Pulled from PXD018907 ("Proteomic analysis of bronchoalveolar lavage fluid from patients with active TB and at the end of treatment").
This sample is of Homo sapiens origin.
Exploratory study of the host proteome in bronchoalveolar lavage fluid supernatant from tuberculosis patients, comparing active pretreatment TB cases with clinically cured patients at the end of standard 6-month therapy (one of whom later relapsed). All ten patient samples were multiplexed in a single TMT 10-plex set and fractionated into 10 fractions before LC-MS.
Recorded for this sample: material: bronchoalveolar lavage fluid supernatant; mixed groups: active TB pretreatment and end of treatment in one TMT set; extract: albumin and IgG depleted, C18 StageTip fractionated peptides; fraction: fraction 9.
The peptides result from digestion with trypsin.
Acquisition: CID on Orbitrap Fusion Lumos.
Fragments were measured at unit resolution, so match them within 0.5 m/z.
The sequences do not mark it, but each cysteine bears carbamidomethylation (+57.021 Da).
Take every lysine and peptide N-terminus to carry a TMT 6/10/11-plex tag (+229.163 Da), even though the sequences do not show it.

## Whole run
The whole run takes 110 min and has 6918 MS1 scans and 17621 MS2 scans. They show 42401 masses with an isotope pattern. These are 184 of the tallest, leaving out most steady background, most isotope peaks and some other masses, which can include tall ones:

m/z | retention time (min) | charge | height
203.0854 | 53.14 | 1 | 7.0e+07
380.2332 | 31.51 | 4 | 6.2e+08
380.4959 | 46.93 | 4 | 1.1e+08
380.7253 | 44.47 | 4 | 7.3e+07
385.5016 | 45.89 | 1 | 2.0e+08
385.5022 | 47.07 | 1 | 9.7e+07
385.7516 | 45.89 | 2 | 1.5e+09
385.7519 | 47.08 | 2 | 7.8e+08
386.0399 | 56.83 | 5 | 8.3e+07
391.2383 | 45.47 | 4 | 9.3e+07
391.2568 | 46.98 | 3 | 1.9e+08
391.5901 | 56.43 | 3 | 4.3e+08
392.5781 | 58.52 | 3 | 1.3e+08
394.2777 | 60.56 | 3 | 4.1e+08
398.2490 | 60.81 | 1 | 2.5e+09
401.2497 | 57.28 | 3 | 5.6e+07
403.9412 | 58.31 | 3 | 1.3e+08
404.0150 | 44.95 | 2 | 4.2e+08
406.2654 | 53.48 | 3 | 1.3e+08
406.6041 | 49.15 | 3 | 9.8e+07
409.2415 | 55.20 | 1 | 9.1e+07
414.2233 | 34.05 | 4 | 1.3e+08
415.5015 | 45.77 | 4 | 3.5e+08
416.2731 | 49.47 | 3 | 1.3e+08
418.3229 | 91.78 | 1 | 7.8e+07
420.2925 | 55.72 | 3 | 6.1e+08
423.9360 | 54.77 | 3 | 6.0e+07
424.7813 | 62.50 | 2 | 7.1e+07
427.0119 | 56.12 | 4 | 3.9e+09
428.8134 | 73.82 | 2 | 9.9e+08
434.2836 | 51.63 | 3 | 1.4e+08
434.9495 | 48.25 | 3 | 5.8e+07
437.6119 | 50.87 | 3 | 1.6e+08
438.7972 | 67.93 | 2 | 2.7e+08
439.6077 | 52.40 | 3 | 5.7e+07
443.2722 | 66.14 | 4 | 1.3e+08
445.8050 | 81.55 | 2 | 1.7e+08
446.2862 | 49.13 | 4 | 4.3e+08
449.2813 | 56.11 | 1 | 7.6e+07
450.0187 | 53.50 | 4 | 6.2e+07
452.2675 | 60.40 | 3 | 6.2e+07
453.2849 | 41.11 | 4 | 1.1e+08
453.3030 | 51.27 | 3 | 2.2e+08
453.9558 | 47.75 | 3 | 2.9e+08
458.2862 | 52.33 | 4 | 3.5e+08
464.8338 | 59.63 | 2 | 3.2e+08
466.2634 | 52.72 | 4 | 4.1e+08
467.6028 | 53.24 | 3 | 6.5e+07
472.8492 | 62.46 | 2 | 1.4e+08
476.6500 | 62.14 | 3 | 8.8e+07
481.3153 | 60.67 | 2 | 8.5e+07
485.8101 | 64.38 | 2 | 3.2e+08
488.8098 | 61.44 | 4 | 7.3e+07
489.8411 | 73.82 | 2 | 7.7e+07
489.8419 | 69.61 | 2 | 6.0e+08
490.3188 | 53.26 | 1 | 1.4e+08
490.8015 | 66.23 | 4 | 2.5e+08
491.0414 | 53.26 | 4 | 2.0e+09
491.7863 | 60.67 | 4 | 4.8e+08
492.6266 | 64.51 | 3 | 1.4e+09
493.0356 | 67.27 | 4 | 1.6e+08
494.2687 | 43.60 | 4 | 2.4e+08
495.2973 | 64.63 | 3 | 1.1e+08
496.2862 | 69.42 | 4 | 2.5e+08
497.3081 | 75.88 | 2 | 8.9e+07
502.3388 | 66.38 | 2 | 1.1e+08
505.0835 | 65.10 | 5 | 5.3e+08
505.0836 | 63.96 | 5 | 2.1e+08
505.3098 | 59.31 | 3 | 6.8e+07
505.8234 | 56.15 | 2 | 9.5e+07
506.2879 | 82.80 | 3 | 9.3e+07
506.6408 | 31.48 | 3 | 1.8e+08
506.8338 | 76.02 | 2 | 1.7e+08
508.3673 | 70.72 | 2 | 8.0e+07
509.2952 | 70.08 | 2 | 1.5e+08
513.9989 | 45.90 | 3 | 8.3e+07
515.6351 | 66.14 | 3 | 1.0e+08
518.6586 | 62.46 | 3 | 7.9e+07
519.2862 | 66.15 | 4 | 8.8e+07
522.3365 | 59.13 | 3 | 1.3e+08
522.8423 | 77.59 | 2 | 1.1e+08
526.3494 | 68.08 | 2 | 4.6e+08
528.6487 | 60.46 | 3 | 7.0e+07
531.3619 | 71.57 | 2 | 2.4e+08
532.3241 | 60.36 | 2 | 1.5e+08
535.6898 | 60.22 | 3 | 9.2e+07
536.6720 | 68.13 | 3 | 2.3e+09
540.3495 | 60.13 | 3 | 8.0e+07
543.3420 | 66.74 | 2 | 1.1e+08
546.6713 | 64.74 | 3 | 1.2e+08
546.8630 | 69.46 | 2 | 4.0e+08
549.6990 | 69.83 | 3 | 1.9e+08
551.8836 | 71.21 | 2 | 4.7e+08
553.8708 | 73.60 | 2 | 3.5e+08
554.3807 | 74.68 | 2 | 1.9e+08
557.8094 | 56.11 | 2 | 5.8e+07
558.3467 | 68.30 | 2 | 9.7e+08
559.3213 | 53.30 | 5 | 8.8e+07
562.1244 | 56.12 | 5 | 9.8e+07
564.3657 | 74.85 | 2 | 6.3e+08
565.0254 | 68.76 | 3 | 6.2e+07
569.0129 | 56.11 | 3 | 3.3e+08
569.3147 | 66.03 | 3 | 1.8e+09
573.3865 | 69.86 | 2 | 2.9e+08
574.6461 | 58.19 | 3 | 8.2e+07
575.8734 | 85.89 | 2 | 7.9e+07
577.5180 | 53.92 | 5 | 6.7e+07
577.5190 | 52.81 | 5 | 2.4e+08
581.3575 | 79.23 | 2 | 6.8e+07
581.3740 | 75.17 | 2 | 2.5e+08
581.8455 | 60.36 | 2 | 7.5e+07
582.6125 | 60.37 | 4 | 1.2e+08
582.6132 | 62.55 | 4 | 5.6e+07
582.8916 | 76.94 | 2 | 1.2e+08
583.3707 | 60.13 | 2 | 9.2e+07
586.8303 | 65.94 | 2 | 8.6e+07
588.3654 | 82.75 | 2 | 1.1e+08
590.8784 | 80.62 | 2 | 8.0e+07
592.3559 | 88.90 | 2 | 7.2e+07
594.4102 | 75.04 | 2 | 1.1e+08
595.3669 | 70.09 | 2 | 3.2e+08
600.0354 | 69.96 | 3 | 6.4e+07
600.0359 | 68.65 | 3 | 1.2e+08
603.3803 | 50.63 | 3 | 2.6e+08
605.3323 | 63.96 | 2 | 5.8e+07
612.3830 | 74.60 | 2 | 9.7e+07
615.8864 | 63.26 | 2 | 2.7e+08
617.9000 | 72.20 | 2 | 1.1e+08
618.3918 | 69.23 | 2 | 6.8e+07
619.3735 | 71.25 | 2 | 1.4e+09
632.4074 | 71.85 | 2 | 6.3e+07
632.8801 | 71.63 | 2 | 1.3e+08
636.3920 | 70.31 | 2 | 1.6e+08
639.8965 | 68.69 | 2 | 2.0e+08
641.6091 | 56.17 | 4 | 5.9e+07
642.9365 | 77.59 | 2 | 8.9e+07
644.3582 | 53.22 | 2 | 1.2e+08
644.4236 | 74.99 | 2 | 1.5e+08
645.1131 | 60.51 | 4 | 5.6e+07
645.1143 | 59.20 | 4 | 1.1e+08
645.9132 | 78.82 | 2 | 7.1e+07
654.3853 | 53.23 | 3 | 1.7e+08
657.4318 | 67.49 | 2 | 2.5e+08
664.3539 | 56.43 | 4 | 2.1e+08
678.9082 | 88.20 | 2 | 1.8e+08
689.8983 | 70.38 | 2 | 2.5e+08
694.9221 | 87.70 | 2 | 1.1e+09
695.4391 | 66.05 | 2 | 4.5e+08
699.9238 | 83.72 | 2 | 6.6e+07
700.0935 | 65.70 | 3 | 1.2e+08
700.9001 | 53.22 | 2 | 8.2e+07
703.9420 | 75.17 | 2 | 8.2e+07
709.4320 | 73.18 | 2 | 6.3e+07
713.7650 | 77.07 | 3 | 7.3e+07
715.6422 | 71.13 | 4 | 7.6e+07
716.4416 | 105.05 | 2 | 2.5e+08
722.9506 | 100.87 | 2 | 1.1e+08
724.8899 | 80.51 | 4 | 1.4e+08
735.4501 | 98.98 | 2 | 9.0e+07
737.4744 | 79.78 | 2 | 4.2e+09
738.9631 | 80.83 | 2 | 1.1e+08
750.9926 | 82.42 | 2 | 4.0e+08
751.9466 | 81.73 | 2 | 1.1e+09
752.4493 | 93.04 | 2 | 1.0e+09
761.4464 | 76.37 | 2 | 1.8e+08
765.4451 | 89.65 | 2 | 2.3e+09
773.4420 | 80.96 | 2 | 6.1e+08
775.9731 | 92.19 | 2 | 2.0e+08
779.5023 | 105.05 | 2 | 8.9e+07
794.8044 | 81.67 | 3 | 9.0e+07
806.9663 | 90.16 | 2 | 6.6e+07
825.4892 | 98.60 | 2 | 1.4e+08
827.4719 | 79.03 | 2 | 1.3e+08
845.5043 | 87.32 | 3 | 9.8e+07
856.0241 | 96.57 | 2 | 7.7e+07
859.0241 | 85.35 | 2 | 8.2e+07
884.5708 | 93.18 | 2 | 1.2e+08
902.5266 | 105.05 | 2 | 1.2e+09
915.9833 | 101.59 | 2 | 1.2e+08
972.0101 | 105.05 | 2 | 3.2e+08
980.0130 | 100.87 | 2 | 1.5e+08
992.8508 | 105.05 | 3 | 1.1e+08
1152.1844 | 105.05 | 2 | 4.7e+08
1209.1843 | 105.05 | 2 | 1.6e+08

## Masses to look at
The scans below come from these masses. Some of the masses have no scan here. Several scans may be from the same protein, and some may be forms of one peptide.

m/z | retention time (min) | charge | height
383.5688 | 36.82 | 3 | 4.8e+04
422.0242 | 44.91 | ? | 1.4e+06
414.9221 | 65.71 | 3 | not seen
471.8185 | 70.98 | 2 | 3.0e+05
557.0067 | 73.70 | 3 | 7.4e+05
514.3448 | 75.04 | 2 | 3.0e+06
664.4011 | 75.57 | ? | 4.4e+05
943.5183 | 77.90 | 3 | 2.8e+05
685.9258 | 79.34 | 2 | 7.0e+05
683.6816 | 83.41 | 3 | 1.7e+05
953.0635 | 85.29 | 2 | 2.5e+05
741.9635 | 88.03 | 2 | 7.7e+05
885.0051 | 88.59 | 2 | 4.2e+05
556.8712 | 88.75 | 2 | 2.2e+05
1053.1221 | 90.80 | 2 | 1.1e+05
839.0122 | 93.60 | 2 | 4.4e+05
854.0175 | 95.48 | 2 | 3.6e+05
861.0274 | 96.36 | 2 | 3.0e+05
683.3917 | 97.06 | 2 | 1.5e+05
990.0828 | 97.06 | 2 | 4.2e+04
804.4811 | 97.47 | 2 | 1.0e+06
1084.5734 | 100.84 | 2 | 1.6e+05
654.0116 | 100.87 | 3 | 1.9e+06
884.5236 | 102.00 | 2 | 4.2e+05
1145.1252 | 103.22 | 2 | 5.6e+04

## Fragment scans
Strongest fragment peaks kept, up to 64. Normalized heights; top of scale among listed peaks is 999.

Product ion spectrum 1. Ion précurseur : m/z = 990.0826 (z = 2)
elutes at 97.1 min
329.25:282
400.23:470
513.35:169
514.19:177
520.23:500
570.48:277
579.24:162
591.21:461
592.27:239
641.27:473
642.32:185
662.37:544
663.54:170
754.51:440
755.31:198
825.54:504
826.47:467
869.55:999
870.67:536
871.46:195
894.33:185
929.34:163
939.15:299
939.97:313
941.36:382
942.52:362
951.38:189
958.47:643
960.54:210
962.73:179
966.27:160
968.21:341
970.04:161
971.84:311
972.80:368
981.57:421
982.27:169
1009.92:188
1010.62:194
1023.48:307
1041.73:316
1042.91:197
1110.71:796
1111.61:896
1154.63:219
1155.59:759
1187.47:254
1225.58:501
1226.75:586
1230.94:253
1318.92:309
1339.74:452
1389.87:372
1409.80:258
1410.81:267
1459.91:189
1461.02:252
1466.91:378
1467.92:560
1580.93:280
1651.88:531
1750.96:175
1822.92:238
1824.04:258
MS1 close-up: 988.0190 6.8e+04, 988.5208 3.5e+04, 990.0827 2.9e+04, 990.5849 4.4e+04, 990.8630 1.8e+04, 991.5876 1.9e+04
Ions assigned:
520.23  y3 +GSK
591.21  y4 +A
662.37  y5 +A
825.54  y6 +Y
1110.71  y9 +TAL
1225.58  y10 +D
1409.80  y12 +AL
1466.91  y13 +G
329.25  b1 +V
400.23  b2 +A
513.35  b3 +L
570.48  b4 +G
641.27  b5 +A
754.51  b6 +L
869.55  b7 +D
1041.73  b9 +TA
1154.63  b10 +L
1459.91  b13 +YAA
1023.48  b9-H2O
592.27  y4 isotope
642.32  b5 isotope
663.54  y5 isotope
870.67  b7 isotope
1042.91  b9 isotope
1410.81  y12 isotope
Potential peptides:
1. VALGALDTALYAAGSK	confident, 99%

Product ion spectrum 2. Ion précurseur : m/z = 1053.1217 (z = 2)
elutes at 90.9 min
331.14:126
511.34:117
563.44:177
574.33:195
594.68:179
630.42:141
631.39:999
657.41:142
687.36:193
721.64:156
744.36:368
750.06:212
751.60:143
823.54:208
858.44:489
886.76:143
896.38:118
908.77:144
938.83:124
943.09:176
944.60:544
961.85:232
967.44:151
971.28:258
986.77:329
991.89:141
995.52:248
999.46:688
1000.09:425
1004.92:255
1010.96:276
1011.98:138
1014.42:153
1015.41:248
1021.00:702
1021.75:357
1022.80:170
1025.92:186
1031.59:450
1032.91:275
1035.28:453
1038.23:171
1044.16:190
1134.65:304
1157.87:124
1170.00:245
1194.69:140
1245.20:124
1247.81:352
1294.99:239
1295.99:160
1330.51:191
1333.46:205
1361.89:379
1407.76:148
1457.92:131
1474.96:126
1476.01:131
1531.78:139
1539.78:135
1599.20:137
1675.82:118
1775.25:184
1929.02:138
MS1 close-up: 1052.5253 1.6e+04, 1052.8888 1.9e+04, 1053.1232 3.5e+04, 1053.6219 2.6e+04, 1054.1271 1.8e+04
Ions assigned:
574.33  y3 +PTK
631.39  y4 +G
1247.81  y9
1361.89  y10 +N
1476.01  y12 +GG
1675.82  y14 +SL
1775.25  y15 +V
331.14  b1 +T
630.42  b4 +VSL
687.36  b5 +G
1134.65  b9
1474.96  b12 +LNI
1531.78  b13 +G
744.36  b6 or y5
858.44  y6 or b7
1457.92  y12-H2O or b12-NH3
1044.16  prec-H2O(2+)
Potential peptides:
1. TVSLGGNYLLNIGPTK	confident, 99%

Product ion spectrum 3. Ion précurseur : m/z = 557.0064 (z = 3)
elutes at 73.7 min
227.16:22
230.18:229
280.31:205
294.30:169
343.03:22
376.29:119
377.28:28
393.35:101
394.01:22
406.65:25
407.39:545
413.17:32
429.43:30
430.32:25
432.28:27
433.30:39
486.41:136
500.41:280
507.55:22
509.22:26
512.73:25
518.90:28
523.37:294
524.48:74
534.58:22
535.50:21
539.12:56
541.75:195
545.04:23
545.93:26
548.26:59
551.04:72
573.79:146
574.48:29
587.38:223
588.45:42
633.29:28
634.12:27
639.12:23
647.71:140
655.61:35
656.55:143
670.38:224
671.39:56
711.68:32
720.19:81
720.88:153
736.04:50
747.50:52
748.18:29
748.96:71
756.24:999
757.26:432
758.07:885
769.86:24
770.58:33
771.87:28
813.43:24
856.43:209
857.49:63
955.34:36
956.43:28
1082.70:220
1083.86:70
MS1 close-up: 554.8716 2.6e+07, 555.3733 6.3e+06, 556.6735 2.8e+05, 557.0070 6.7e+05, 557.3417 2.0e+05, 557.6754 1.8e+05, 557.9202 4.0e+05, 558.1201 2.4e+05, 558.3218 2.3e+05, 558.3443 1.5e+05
Ions assigned:
376.29  y1 +K
523.37  y2 +F
670.38  y3 +F
856.43  y4 +W
1082.70  y6 +PE
541.75  y6(2+)
587.38  b1 +K
294.30  b1(2+)
813.43  b3 +PE
407.39  b3(2+)
500.41  b4(2+) +W
573.79  b5(2+) +F
647.71  b6(2+) +F
656.55  a2
377.28  y1 isotope
524.48  y2 isotope
588.45  b1 isotope
671.39  y3 isotope
857.49  y4 isotope
1083.86  y6 isotope
Potential peptides:
1. KPEWFFK	confident, 99%

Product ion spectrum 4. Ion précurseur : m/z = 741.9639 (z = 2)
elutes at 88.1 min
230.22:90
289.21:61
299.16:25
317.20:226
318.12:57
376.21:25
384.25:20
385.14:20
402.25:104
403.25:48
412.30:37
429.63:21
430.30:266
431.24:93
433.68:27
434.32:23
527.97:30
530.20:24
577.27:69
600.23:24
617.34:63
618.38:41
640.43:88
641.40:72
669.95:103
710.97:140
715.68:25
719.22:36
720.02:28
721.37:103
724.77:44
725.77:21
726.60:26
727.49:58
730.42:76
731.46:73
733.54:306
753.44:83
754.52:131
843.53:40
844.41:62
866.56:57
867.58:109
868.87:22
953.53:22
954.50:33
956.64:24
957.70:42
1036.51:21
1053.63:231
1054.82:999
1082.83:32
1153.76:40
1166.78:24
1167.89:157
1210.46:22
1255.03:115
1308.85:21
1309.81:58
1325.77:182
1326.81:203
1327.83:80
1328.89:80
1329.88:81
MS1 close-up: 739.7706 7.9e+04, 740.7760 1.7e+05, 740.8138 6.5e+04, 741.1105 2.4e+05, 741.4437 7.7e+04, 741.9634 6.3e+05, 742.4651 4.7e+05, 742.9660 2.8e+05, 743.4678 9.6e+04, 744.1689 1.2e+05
Ions assigned:
530.20  y5
617.34  y6 +S
730.42  y7 +L
843.53  y8 +L
956.64  y9 +L
1053.63  y10 +P
1166.78  y11 +L
317.20  b1 +S
430.30  b2 +L
640.43  b4 +PL
753.44  b5 +L
866.56  b6 +L
953.53  b7 +S
1308.85  b11
384.25  y4-H2O
385.14  y4-NH3
600.23  y6-NH3
412.30  b2-H2O
289.21  a1
402.25  y4 or a2
431.24  b2 isotope
Potential peptides:
1. SLPLLLSQAGVR	confident, 99%

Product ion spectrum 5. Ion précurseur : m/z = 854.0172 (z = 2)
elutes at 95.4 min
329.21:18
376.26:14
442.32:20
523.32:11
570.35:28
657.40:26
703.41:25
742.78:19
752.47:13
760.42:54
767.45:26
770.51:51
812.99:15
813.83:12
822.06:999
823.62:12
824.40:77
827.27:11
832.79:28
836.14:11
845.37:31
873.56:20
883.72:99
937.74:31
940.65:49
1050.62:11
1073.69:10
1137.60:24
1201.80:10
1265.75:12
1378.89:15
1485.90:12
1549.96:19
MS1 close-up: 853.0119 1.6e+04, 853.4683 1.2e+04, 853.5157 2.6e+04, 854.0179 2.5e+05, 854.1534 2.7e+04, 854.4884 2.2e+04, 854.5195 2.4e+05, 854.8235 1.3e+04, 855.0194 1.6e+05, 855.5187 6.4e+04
Ions assigned:
376.26  y1 +K
523.32  y2 +F
767.45  y4 +PM[Oxidation]
824.40  y5 +G
1137.60  y8 +SLL
329.21  b1 +V
442.32  b2 +L
570.35  b3 +Q
657.40  b4 +S
770.51  b5 +L
883.72  b6 +L
940.65  b7 +G
752.47  b5-H2O
Potential peptides:
1. VLQSLLGPM[Oxidation]FK	confident, 99%

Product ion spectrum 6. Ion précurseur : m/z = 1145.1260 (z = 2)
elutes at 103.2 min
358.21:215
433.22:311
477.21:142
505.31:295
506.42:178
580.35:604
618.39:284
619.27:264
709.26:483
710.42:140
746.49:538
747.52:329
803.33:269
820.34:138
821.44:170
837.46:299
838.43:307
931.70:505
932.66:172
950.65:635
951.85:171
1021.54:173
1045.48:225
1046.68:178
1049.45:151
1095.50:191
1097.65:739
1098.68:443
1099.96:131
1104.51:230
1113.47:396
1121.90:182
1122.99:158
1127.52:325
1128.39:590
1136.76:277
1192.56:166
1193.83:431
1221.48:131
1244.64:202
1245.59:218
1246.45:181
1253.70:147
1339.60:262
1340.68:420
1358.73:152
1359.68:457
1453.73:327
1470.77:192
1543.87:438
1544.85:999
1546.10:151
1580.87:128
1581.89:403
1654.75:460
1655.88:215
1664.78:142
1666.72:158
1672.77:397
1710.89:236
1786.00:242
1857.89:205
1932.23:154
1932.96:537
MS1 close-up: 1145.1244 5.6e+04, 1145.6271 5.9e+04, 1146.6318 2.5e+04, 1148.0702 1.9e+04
Ions assigned:
433.22  y2 +GK
580.35  y3 +F
709.26  y4 +E
837.46  y5 +Q
950.65  y6 +L
1097.65  y7 +F
1244.64  y8 +F
1358.73  y9 +N
1543.87  y11 +GQ
1932.23  y14 +FLQ
358.21  b1 +Q
505.31  b2 +F
618.39  b3 +L
746.49  b4 +Q
931.70  b6 +GQ
1045.48  b7 +N
1192.56  b8 +F
1339.60  b9 +F
1580.87  b11 +LQ
477.21  a2
710.42  y4 isotope
747.52  b4 isotope
932.66  b6 isotope
1046.68  b7 isotope
1098.68  y7 isotope
Potential peptides:
1. QFLQGQNFFLQEFGK	confident, 99%

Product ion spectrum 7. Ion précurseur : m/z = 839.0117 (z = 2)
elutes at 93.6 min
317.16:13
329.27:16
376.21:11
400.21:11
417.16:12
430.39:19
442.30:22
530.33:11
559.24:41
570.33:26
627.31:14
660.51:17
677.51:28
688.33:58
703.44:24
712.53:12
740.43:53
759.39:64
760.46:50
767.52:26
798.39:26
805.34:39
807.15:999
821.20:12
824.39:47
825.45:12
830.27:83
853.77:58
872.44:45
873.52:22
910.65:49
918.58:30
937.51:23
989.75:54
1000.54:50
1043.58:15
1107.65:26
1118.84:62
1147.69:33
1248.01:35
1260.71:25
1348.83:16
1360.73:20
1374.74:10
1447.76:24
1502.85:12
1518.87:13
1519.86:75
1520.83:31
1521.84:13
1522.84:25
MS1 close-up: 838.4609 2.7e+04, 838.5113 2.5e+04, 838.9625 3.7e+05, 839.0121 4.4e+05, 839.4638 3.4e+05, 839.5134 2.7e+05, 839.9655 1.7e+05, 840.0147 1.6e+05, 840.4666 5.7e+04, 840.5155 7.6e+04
Ions assigned:
767.52  y4
824.39  y5 +G
937.51  y6 +L
1107.65  y8 +GL
329.27  b1 +V
442.30  b2 +L
570.33  b3 +Q
740.43  b5 +GL
853.77  b6 +L
910.65  b7 +G
989.75  b8-H2O
830.27  prec-H2O(2+)
825.45  y5 isotope
Potential peptides:
1. VLQGLLGPM[Oxidation]FK	confident, 99%

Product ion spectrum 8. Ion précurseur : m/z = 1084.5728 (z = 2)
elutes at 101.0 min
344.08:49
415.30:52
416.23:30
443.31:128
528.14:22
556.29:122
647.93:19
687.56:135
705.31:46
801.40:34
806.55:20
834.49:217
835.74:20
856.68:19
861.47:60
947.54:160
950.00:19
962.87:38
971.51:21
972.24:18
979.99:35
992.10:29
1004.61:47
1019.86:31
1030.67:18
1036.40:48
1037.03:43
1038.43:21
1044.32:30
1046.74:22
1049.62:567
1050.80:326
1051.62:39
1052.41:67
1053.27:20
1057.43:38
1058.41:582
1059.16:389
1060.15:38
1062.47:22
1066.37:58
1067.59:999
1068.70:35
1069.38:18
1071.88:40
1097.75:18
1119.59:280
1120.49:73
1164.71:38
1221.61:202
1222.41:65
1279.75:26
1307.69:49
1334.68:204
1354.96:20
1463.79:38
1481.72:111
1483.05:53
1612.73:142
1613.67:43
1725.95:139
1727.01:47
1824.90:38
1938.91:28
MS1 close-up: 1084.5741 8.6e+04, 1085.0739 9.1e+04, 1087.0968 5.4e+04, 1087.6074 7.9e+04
Ions assigned:
705.31  y7
861.47  y9 +GV
1049.62  y11 +GM
1164.71  y12 +D
1221.61  y13 +G
1334.68  y14 +L
1481.72  y15 +F
1612.73  y16 +M
1725.95  y17 +I
1824.90  y18 +V
344.08  b1 +N
443.31  b2 +V
556.29  b3 +I
687.56  b4 +M
834.49  b5 +F
947.54  b6 +L
1004.61  b7 +G
1119.59  b8 +D
1307.69  b10 +GM
1463.79  b12 +GV
415.30  a2
806.55  a5
1279.75  a10
1050.80  y11 isotope
1120.49  b8 isotope
1222.41  y13 isotope
1613.67  y16 isotope
1727.01  y17 isotope
Potential peptides:
1. NVIMFLGDGMGVSTVTAAR	confident, 99%

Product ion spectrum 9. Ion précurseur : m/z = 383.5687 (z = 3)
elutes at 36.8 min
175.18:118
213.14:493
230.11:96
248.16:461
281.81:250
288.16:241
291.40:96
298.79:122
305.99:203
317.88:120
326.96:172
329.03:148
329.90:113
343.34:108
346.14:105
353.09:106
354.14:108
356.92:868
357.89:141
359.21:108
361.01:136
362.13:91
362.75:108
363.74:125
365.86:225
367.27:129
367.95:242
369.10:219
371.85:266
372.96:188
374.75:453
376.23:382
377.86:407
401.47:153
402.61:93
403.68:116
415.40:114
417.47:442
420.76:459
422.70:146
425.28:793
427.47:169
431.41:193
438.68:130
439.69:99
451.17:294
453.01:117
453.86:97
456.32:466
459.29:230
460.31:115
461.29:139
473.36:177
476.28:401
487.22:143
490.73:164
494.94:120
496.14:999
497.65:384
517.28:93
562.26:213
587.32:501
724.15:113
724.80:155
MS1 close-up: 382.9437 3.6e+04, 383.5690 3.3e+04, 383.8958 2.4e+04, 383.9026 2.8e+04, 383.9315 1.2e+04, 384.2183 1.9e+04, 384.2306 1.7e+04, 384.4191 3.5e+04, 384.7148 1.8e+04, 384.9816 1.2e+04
Ions assigned:
175.18  y1 +R
288.16  y2 +I
425.28  y3 +H
213.14  y3(2+)
562.26  y4 +H
281.81  y4(2+)
403.68  y6(2+) +LM
456.32  b2 +LL
587.32  b3 +M
362.75  b4(2+) +H
431.41  b5(2+) +H
377.86  prec-H2O(3+)
Potential peptides:
1. LLMHHIR	likely, 75%

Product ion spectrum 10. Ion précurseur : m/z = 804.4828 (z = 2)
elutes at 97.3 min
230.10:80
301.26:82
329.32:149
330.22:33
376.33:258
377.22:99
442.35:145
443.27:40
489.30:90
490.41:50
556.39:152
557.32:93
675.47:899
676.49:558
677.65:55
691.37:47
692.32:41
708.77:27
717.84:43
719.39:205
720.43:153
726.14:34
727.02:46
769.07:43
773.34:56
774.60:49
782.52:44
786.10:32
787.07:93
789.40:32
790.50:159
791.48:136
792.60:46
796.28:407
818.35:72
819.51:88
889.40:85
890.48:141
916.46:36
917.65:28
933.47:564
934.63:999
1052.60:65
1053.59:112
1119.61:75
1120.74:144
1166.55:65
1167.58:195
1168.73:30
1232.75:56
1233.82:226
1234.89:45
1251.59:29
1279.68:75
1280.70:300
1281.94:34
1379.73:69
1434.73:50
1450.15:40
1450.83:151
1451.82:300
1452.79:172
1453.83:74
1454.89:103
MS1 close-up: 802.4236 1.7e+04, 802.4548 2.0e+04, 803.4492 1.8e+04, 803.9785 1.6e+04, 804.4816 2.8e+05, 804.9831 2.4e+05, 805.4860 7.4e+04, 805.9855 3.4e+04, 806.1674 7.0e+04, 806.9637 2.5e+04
Ions assigned:
376.33  y1 +K
489.30  y2 +I
675.47  y3 +W
790.50  y4 +D
889.40  y5 +V
1052.60  y6 +Y
1166.55  y7 +N
1279.68  y8 +L
329.32  b1 +V
442.35  b2 +L
556.39  b3 +N
719.39  b4 +Y
933.47  b6 +VD
1119.61  b7 +W
1232.75  b8 +I
916.46  b6-NH3
301.26  a1
691.37  a4
443.27  b2 isotope
Potential peptides:
1. VLNYVDWIK	confident, 99%

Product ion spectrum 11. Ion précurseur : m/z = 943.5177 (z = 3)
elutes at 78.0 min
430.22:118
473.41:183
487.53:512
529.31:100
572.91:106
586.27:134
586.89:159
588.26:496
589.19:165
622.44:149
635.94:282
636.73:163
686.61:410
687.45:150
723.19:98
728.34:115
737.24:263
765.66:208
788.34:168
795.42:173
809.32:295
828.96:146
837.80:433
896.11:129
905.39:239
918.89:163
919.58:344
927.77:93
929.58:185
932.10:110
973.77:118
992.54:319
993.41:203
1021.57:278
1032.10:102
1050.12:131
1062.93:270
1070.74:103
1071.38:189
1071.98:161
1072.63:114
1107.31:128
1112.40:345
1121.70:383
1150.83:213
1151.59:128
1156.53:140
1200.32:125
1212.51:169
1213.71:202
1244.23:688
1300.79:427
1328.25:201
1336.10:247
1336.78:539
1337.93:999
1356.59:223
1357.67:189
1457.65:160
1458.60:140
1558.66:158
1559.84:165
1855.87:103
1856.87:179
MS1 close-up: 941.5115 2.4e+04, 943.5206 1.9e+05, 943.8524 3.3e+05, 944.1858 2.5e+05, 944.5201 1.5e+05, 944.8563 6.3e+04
Ions assigned:
588.26  y5
788.34  y7 +TV
992.54  y9 +GF
1212.51  y11 +GY
1356.59  y13 +GS
1457.65  y14 +T
1558.66  y15 +T
1855.87  y18 +PTV
1107.31  y19(2+) +K
1150.83  y20(2+) +S
1200.32  y21(2+) +V
430.22  b2 +LS
529.31  b3 +V
973.77  b5 +SK
487.53  b5(2+)
1070.74  b6 +P
586.27  b7(2+) +T
635.94  b8(2+) +V
686.61  b9(2+) +T
737.24  b10(2+) +T
765.66  b11(2+) +G
809.32  b12(2+) +S
837.80  b13(2+) +G
918.89  b14(2+) +Y
1021.57  b16(2+) +GF
1071.38  b17(2+) +T
589.19  y5 isotope
993.41  y9 isotope
1357.67  y13 isotope
1458.60  y14 isotope
1559.84  y15 isotope
Potential peptides:
1. LSVSKPTVTTGSGYGFTVPQGMR	confident, 99%

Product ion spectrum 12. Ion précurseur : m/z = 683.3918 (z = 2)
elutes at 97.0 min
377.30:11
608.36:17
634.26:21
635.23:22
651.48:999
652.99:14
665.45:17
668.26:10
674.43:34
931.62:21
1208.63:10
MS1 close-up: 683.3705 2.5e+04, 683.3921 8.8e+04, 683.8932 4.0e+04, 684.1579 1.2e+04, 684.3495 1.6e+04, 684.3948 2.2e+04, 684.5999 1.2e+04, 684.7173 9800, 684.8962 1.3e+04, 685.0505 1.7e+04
Ions assigned:
377.30  b1 +F
931.62  b6
674.43  prec-H2O(2+)
Potential peptides:
1. FAQLLEM[Oxidation]LR	probable, 90%

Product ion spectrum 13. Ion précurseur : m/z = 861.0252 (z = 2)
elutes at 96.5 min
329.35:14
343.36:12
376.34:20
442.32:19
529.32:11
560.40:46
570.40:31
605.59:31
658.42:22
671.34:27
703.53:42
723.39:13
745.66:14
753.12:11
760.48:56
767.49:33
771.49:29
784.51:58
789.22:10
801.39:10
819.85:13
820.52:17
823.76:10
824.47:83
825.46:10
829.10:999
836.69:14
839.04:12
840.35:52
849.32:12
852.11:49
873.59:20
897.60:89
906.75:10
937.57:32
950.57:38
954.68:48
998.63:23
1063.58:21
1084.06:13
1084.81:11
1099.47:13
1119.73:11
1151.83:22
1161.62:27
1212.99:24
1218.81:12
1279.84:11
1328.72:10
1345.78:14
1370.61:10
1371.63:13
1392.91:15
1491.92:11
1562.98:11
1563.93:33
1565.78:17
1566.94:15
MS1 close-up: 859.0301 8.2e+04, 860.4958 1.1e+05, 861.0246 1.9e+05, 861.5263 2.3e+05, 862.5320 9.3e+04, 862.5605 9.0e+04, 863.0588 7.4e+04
Ions assigned:
376.34  y1 +K
824.47  y5
1151.83  y8 +TLL
570.40  b3 +VLQ
671.34  b4 +T
784.51  b5 +L
897.60  b6 +L
954.68  b7 +G
1345.78  b10 +PM[Oxidation]F
852.11  prec-H2O(2+)
825.46  y5 isotope
Potential peptides:
1. VLQTLLGPM[Oxidation]FK	confident, 99%

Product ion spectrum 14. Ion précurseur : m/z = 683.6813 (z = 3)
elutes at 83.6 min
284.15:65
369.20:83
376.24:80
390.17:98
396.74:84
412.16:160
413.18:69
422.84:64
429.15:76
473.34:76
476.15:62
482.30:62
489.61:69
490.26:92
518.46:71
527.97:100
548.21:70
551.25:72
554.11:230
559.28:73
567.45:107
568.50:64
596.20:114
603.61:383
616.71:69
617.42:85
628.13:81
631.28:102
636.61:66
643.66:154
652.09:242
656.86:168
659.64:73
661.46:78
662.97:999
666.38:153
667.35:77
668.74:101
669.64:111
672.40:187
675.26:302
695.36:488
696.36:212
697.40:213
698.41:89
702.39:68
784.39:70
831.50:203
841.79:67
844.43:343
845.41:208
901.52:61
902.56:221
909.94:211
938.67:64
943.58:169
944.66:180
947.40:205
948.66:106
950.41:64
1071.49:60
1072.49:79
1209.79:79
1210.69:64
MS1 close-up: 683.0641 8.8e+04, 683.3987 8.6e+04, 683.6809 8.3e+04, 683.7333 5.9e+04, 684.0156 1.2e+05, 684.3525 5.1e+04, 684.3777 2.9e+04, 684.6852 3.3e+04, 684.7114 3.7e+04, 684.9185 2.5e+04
Ions assigned:
369.20  y3 +HGR
482.30  y4 +I
596.20  y5 +N
697.40  y6 +T
844.43  y7 +F
422.84  y7(2+)
943.58  y8 +V
1071.49  y9 +Q
548.21  b3 +M[Oxidation]GN
695.36  b4 +F
396.74  b5(2+) +P
554.11  b7(2+) +WQ
603.61  b8(2+) +V
784.39  b11(2+) +FTN
909.94  b13(2+) +IH
696.36  b4 isotope
698.41  y6 isotope
845.41  y7 isotope
Potential peptides:
1. M[Oxidation]GNFPWQVFTNIHGR	confident, 99%

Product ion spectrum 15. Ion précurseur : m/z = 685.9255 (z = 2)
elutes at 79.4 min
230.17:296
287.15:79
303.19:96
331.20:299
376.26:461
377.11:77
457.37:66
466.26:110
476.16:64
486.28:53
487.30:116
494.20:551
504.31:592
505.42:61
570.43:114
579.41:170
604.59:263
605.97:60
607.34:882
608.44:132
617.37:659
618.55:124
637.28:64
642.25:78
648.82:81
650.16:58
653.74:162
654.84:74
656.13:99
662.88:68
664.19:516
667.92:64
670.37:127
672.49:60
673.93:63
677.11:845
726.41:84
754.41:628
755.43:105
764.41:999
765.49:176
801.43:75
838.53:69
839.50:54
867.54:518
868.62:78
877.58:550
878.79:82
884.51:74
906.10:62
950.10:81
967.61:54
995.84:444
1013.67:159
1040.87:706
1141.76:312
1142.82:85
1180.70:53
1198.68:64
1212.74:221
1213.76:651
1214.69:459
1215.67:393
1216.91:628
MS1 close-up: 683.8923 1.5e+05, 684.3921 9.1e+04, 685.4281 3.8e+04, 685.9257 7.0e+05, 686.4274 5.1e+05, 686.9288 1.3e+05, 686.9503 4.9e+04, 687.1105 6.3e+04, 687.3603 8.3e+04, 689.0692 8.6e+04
Ions assigned:
376.26  y1 +K
504.31  y2 +Q
617.37  y3 +L
764.41  y4 +F
877.58  y5 +L
331.20  b1 +T
494.20  b2 +Y
607.34  b3 +L
754.41  b4 +F
867.54  b5 +L
486.28  y2-H2O
487.30  y2-NH3
476.16  b2-H2O
303.19  a1
466.26  a2
579.41  a3
726.41  a4
967.61  a6
677.11  prec-H2O(2+)
377.11  y1 isotope
505.42  y2 isotope
608.44  b3 isotope
618.55  y3 isotope
755.43  b4 isotope
765.49  y4 isotope
868.62  b5 isotope
Potential peptides:
1. TYLFLQK	confident, 99%

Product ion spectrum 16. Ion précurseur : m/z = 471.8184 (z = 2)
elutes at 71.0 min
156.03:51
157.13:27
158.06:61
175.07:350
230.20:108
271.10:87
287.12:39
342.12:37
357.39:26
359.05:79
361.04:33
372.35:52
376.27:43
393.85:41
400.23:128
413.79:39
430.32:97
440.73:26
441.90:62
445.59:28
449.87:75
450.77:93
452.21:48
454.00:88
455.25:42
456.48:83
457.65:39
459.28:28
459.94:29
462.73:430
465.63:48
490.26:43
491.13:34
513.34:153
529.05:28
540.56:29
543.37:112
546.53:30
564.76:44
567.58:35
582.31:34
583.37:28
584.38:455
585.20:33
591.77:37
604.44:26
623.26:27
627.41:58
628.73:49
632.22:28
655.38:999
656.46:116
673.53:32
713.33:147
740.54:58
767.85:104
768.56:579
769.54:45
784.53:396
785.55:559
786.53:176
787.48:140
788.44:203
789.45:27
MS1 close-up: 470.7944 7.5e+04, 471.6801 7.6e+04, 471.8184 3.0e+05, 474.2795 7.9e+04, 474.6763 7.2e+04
Ions assigned:
175.07  y1 +R
430.32  y4 +AAL
543.37  y5 +L
656.46  y6 +L
287.12  b1 +G
400.23  b2 +L
513.34  b3 +L
584.38  b4 +A
655.38  b5 +A
768.56  b6 +L
158.06  y1-NH3
271.10  y2-NH3
372.35  a2
627.41  a5
740.54  a6
462.73  prec-H2O(2+)
585.20  b4 isotope
769.54  b6 isotope
Potential peptides:
1. GLLAALR	possible, 50%
2. GILAALR	possible, 50%

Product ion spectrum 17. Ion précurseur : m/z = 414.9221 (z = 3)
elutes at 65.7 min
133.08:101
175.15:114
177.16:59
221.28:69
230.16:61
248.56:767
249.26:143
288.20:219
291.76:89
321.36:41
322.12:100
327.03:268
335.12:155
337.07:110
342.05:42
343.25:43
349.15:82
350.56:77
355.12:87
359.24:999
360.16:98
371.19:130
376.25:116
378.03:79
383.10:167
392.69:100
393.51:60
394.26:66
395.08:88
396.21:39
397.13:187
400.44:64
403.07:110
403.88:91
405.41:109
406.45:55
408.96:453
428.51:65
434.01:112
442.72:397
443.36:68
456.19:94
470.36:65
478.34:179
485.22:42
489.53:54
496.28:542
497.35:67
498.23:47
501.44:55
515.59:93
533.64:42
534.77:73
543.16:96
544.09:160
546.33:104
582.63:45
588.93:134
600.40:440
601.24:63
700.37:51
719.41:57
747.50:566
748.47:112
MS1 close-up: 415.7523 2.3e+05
Ions assigned:
175.15  y1 +R
288.20  y2 +L
359.24  y3 +A
496.28  y4 +H
248.56  y4(2+)
322.12  y5(2+) +F
700.37  y6 +G
394.26  y7(2+) +S
343.25  b1 +L
600.40  b4 +LSG
747.50  b5 +F
442.72  b6(2+) +H
478.34  b7(2+) +A
534.77  b8(2+) +L
291.76  b4-H2O(2+)
434.01  b6-H2O(2+)
408.96  prec-H2O(3+)
360.16  y3 isotope
497.35  y4 isotope
601.24  b4 isotope
748.47  b5 isotope
Potential peptides:
1. LLSGFHALR	confident, 99%

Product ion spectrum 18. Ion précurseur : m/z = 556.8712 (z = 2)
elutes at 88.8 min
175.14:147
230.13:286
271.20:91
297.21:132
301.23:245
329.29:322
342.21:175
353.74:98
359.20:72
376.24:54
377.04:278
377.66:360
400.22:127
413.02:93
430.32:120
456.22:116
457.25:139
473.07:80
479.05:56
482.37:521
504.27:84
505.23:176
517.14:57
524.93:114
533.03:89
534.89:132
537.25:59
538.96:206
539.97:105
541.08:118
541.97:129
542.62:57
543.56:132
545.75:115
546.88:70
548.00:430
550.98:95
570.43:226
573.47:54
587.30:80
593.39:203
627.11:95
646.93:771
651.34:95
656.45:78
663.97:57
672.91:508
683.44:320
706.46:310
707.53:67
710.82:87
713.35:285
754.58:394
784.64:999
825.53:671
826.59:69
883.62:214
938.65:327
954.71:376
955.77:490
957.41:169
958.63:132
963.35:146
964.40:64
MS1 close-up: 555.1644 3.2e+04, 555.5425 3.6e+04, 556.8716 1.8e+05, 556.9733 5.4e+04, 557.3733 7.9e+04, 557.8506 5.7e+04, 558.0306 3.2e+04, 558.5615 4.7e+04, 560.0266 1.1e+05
Ions assigned:
175.14  y1 +R
359.20  y3 +AL
430.32  y4 +A
656.45  y6 +LL
784.64  y8 +AG
329.29  b1 +V
400.22  b2 +A
457.25  b3 +G
570.43  b4 +L
683.44  b5 +L
754.58  b6 +A
825.53  b7 +A
938.65  b8 +L
271.20  y2-NH3
342.21  y3-NH3
301.23  a1
548.00  prec-H2O(2+)
826.59  b7 isotope
Potential peptides:
1. VAGLLAALR	possible, 50%
2. VAGILAALR	possible, 50%

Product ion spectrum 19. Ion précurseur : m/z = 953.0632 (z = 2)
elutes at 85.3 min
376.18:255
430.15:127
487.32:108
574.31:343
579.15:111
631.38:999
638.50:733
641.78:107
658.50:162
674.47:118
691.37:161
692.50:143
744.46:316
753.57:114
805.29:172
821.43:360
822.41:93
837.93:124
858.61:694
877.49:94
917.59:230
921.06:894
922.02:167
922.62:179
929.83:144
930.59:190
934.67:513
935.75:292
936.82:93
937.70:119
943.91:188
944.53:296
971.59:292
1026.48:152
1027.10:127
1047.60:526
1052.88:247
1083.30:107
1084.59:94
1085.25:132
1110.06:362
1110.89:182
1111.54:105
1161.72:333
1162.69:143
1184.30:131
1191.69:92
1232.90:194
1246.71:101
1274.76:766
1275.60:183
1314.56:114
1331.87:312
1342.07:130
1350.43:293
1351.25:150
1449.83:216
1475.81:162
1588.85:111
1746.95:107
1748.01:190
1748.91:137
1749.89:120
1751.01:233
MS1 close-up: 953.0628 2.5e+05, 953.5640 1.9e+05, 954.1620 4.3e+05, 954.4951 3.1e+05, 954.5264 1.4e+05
Compared with scan 2, the neutral mass is about 200.12 Da lighter. Recurring here: scan 2's y3, y4 and y12. Moved by the same mass: that scan's b4 to 430.15 (b2 here), b5 to 487.32 (b3 here), b9 to 934.67 (b7 here), b12 to 1274.76 (b10 here), b13 to 1331.87 (b11 here).
Ions assigned:
376.18  y1 +K
574.31  y3 +PT
631.38  y4 +G
744.46  y5 +I
858.61  y6 +N
971.59  y7 +L
1084.59  y8 +L
1475.81  y12
1588.85  y13 +L
430.15  b2 +SL
487.32  b3 +G
658.50  b5 +GN
821.43  b6 +Y
934.67  b7 +L
1047.60  b8 +L
1161.72  b9 +N
1274.76  b10 +I
1331.87  b11 +G
1246.71  a10
943.91  prec-H2O(2+)
822.41  b6 isotope
935.75  b7 isotope
1162.69  b9 isotope
1275.60  b10 isotope
Potential peptides:
1. SLGGNYLLNIGPTK	confident, 99%

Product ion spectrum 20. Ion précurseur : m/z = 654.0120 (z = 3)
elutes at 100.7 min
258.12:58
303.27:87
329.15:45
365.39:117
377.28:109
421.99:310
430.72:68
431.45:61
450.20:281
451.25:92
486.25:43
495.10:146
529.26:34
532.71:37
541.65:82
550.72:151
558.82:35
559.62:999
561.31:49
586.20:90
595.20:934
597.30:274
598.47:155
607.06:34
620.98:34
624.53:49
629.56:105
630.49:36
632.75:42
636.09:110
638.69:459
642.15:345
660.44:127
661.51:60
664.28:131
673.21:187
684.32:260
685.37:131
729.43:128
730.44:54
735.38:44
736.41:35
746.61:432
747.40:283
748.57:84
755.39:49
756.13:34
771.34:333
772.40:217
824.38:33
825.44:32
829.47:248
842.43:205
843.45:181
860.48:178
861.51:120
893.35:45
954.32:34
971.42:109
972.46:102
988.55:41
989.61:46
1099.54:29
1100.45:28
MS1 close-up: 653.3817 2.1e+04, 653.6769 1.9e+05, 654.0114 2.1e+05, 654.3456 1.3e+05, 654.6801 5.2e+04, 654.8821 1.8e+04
Ions assigned:
303.27  y2 +QR
450.20  y3 +F
597.30  y4 +F
684.32  y5 +S
771.34  y6 +S
842.43  y7 +A
421.99  y7(2+)
971.42  y8 +E
607.06  y10(2+) +LQ
377.28  b1 +F
561.31  b3 +PS
660.44  b4 +V
860.48  b6 +SL
988.55  b7 +Q
495.10  b7(2+)
559.62  b8(2+) +E
595.20  b9(2+) +A
638.69  b10(2+) +S
755.39  b12(2+) +SF
824.38  y7-H2O
729.43  b5-H2O
629.56  b10-H2O(2+)
746.61  b12-H2O(2+)
451.25  y3 isotope
661.51  b4 isotope
685.37  y5 isotope
730.44  b5-H2O isotope
861.51  b6 isotope
Potential peptides:
1. FPSVSLQEASSFFQR via the M+1 peak	confident, 99%

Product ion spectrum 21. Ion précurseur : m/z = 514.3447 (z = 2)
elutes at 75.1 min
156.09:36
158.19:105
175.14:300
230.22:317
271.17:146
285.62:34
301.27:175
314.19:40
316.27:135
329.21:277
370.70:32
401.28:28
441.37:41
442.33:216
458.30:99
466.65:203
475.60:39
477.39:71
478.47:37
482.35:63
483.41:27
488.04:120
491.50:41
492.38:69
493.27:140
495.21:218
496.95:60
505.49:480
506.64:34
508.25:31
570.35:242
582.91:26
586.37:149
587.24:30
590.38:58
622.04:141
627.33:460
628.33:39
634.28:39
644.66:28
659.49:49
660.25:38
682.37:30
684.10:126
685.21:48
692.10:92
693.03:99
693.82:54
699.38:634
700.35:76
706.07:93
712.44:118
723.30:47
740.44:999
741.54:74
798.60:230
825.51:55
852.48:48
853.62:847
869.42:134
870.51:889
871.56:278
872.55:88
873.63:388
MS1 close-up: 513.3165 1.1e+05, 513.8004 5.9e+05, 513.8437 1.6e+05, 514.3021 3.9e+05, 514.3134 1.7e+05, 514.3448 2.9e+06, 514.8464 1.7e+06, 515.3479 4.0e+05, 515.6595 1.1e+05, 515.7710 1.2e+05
Ions assigned:
175.14  y1 +R
401.28  y3 +LL
458.30  y4 +G
586.37  y5 +Q
699.38  y6 +L
329.21  b1 +V
442.33  b2 +L
570.35  b3 +Q
627.33  b4 +G
740.44  b5 +L
853.62  b6 +L
271.17  y2-NH3
682.37  y6-NH3
301.27  a1
712.44  a5
825.51  a6
505.49  prec-H2O(2+)
587.24  y5 isotope
628.33  b4 isotope
700.35  y6 isotope
741.54  b5 isotope
Potential peptides:
1. VLQGLLR	confident, 98%

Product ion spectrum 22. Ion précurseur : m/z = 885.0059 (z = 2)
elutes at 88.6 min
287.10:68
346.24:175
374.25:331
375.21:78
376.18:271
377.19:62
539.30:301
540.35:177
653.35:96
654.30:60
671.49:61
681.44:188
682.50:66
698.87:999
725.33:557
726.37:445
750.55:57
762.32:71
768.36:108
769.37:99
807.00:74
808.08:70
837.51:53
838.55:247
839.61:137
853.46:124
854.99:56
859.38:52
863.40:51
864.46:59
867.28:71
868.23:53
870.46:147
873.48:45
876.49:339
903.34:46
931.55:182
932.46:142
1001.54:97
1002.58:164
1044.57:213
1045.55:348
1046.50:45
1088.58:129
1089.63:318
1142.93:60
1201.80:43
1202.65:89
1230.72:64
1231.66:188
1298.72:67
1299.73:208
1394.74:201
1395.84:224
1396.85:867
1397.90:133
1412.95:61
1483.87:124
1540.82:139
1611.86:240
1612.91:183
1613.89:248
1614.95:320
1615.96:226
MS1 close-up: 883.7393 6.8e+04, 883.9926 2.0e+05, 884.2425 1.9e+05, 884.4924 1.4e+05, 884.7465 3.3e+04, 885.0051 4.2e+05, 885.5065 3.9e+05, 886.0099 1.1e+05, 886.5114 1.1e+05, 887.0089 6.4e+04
Ions assigned:
376.18  y1 +K
539.30  y2 +Y
725.33  y3 +W
838.55  y4 +I
1001.54  y5 +Y
1088.58  y6 +S
1201.80  y7 +I
1298.72  y8 +P
1395.84  y9 +P
698.87  y9(2+)
287.10  b1 +G
374.25  b2 +S
681.44  b5 +PPI
768.36  b6 +S
931.55  b7 +Y
1044.57  b8 +I
1230.72  b9 +W
750.55  b6-H2O
346.24  a2
1202.65  a9
876.49  prec-H2O(2+)
375.21  b2 isotope
377.19  y1 isotope
682.50  b5 isotope
839.61  y4 isotope
Potential peptides:
1. GSPPISYIWYK	confident, 99%

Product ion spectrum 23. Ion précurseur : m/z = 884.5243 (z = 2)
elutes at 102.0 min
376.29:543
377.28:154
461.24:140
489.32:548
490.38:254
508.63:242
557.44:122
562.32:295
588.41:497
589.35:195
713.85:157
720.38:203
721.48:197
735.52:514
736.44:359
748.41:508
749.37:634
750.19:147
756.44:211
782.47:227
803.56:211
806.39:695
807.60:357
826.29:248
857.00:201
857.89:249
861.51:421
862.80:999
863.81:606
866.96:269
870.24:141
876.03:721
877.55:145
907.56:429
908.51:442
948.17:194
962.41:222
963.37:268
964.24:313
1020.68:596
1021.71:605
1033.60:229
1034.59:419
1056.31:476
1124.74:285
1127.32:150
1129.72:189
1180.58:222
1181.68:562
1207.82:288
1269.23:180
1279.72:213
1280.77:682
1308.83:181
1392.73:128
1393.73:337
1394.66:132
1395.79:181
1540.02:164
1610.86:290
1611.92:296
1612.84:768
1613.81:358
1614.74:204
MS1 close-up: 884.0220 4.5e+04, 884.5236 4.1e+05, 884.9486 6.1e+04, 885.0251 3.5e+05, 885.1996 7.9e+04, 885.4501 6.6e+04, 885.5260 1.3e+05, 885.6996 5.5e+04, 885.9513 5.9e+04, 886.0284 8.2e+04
Ions assigned:
376.29  y1 +K
489.32  y2 +L
588.41  y3 +V
735.52  y4 +F
806.39  y5 +A
907.56  y6 +T
1020.68  y7 +L
461.24  b3 +GSS
562.32  b4 +T
748.41  b5 +W
861.51  b6 +L
962.41  b7 +T
1033.60  b8 +A
1180.58  b9 +F
1279.72  b10 +V
1392.73  b11 +L
720.38  a5
377.28  y1 isotope
589.35  y3 isotope
Potential peptides:
1. GSSTWLTAFVLK	confident, 99%

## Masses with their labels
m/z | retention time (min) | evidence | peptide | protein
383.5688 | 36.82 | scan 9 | LLMHHIR (uncertain) | DNM1L, if the peptide is right
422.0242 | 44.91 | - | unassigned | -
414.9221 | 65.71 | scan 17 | LLSGFHALR | C4B (or a close relative)
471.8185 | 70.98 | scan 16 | GLLAALR (I or L uncertain) | ME1 (or a close relative)
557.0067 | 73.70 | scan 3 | KPEWFFK | GSTO1
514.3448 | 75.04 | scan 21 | VLQGLLR | MUC16 (or a close relative)
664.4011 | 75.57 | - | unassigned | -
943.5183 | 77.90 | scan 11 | LSVSKPTVTTGSGYGFTVPQGMR | VSIG4
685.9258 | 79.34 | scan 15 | TYLFLQK | SERPINB13
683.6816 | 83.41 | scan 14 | M[Oxidation]GNFPWQVFTNIHGR | C1R
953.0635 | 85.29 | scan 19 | SLGGNYLLNIGPTK | FUCA1
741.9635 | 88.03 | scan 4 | SLPLLLSQAGVR | SGSH
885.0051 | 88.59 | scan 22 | GSPPISYIWYK | VSIG4
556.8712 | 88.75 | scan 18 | VAGLLAALR (I or L uncertain) | ME1 (or a close relative)
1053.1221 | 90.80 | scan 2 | TVSLGGNYLLNIGPTK | FUCA1
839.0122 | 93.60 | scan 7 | VLQGLLGPM[Oxidation]FK | MUC16
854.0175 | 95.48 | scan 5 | VLQSLLGPM[Oxidation]FK | MUC16
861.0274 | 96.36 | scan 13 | VLQTLLGPM[Oxidation]FK | MUC16
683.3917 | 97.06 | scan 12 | FAQLLEM[Oxidation]LR | SGSH
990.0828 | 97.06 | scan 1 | VALGALDTALYAAGSK | C4B (or a close relative)
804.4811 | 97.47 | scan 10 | VLNYVDWIK | C1R
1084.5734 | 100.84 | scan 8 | NVIMFLGDGMGVSTVTAAR | ALPL
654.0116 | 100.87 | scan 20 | FPSVSLQEASSFFQR via the M+1 peak | PRR4
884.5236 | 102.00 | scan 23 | GSSTWLTAFVLK | C4B
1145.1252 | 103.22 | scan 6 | QFLQGQNFFLQEFGK | MAN2C1

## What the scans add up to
- Scans 1, 17 and 23: 3 peptides of Complement C4-B (C4B, P0C0L5). These scans cover residues 599-614, 1073-1084 and 1490-1498 of its 1744 residues. 2 of the peptides could also come from a close relative.
- Scans 2 and 19: 2 peptides of Tissue alpha-L-fucosidase (FUCA1, P04066). These scans cover residues 328-343 of its 466 residues.
- Scans 4 and 12: 2 peptides of N-sulphoglucosamine sulphohydrolase (SGSH, P51688). These scans cover residues 106-117 and 457-465 of its 502 residues.
- Scans 5, 7, 13 and 21: 4 peptides of Mucin-16 (MUC16, Q8WXI7). These scans cover residues 12575-12585, 12730-12740, 12886-12896 and 13510-13516 of its 14507 residues. 1 of the peptides could also come from a close relative.
- Scans 10 and 14: 2 peptides of Complement C1r subcomponent (C1R, P00736). These scans cover residues 472-486 and 690-698 of its 705 residues.
- Scans 11 and 22: 2 peptides of V-set and immunoglobulin domain-containing protein 4 (VSIG4, Q9Y279). These scans cover residues 138-160 and 169-179 of its 399 residues.
- Scans 16 and 18: 2 peptides of NADP-dependent malic enzyme (ME1, P48163). These scans cover residues 278-286 of its 572 residues. Each could also come from a close relative.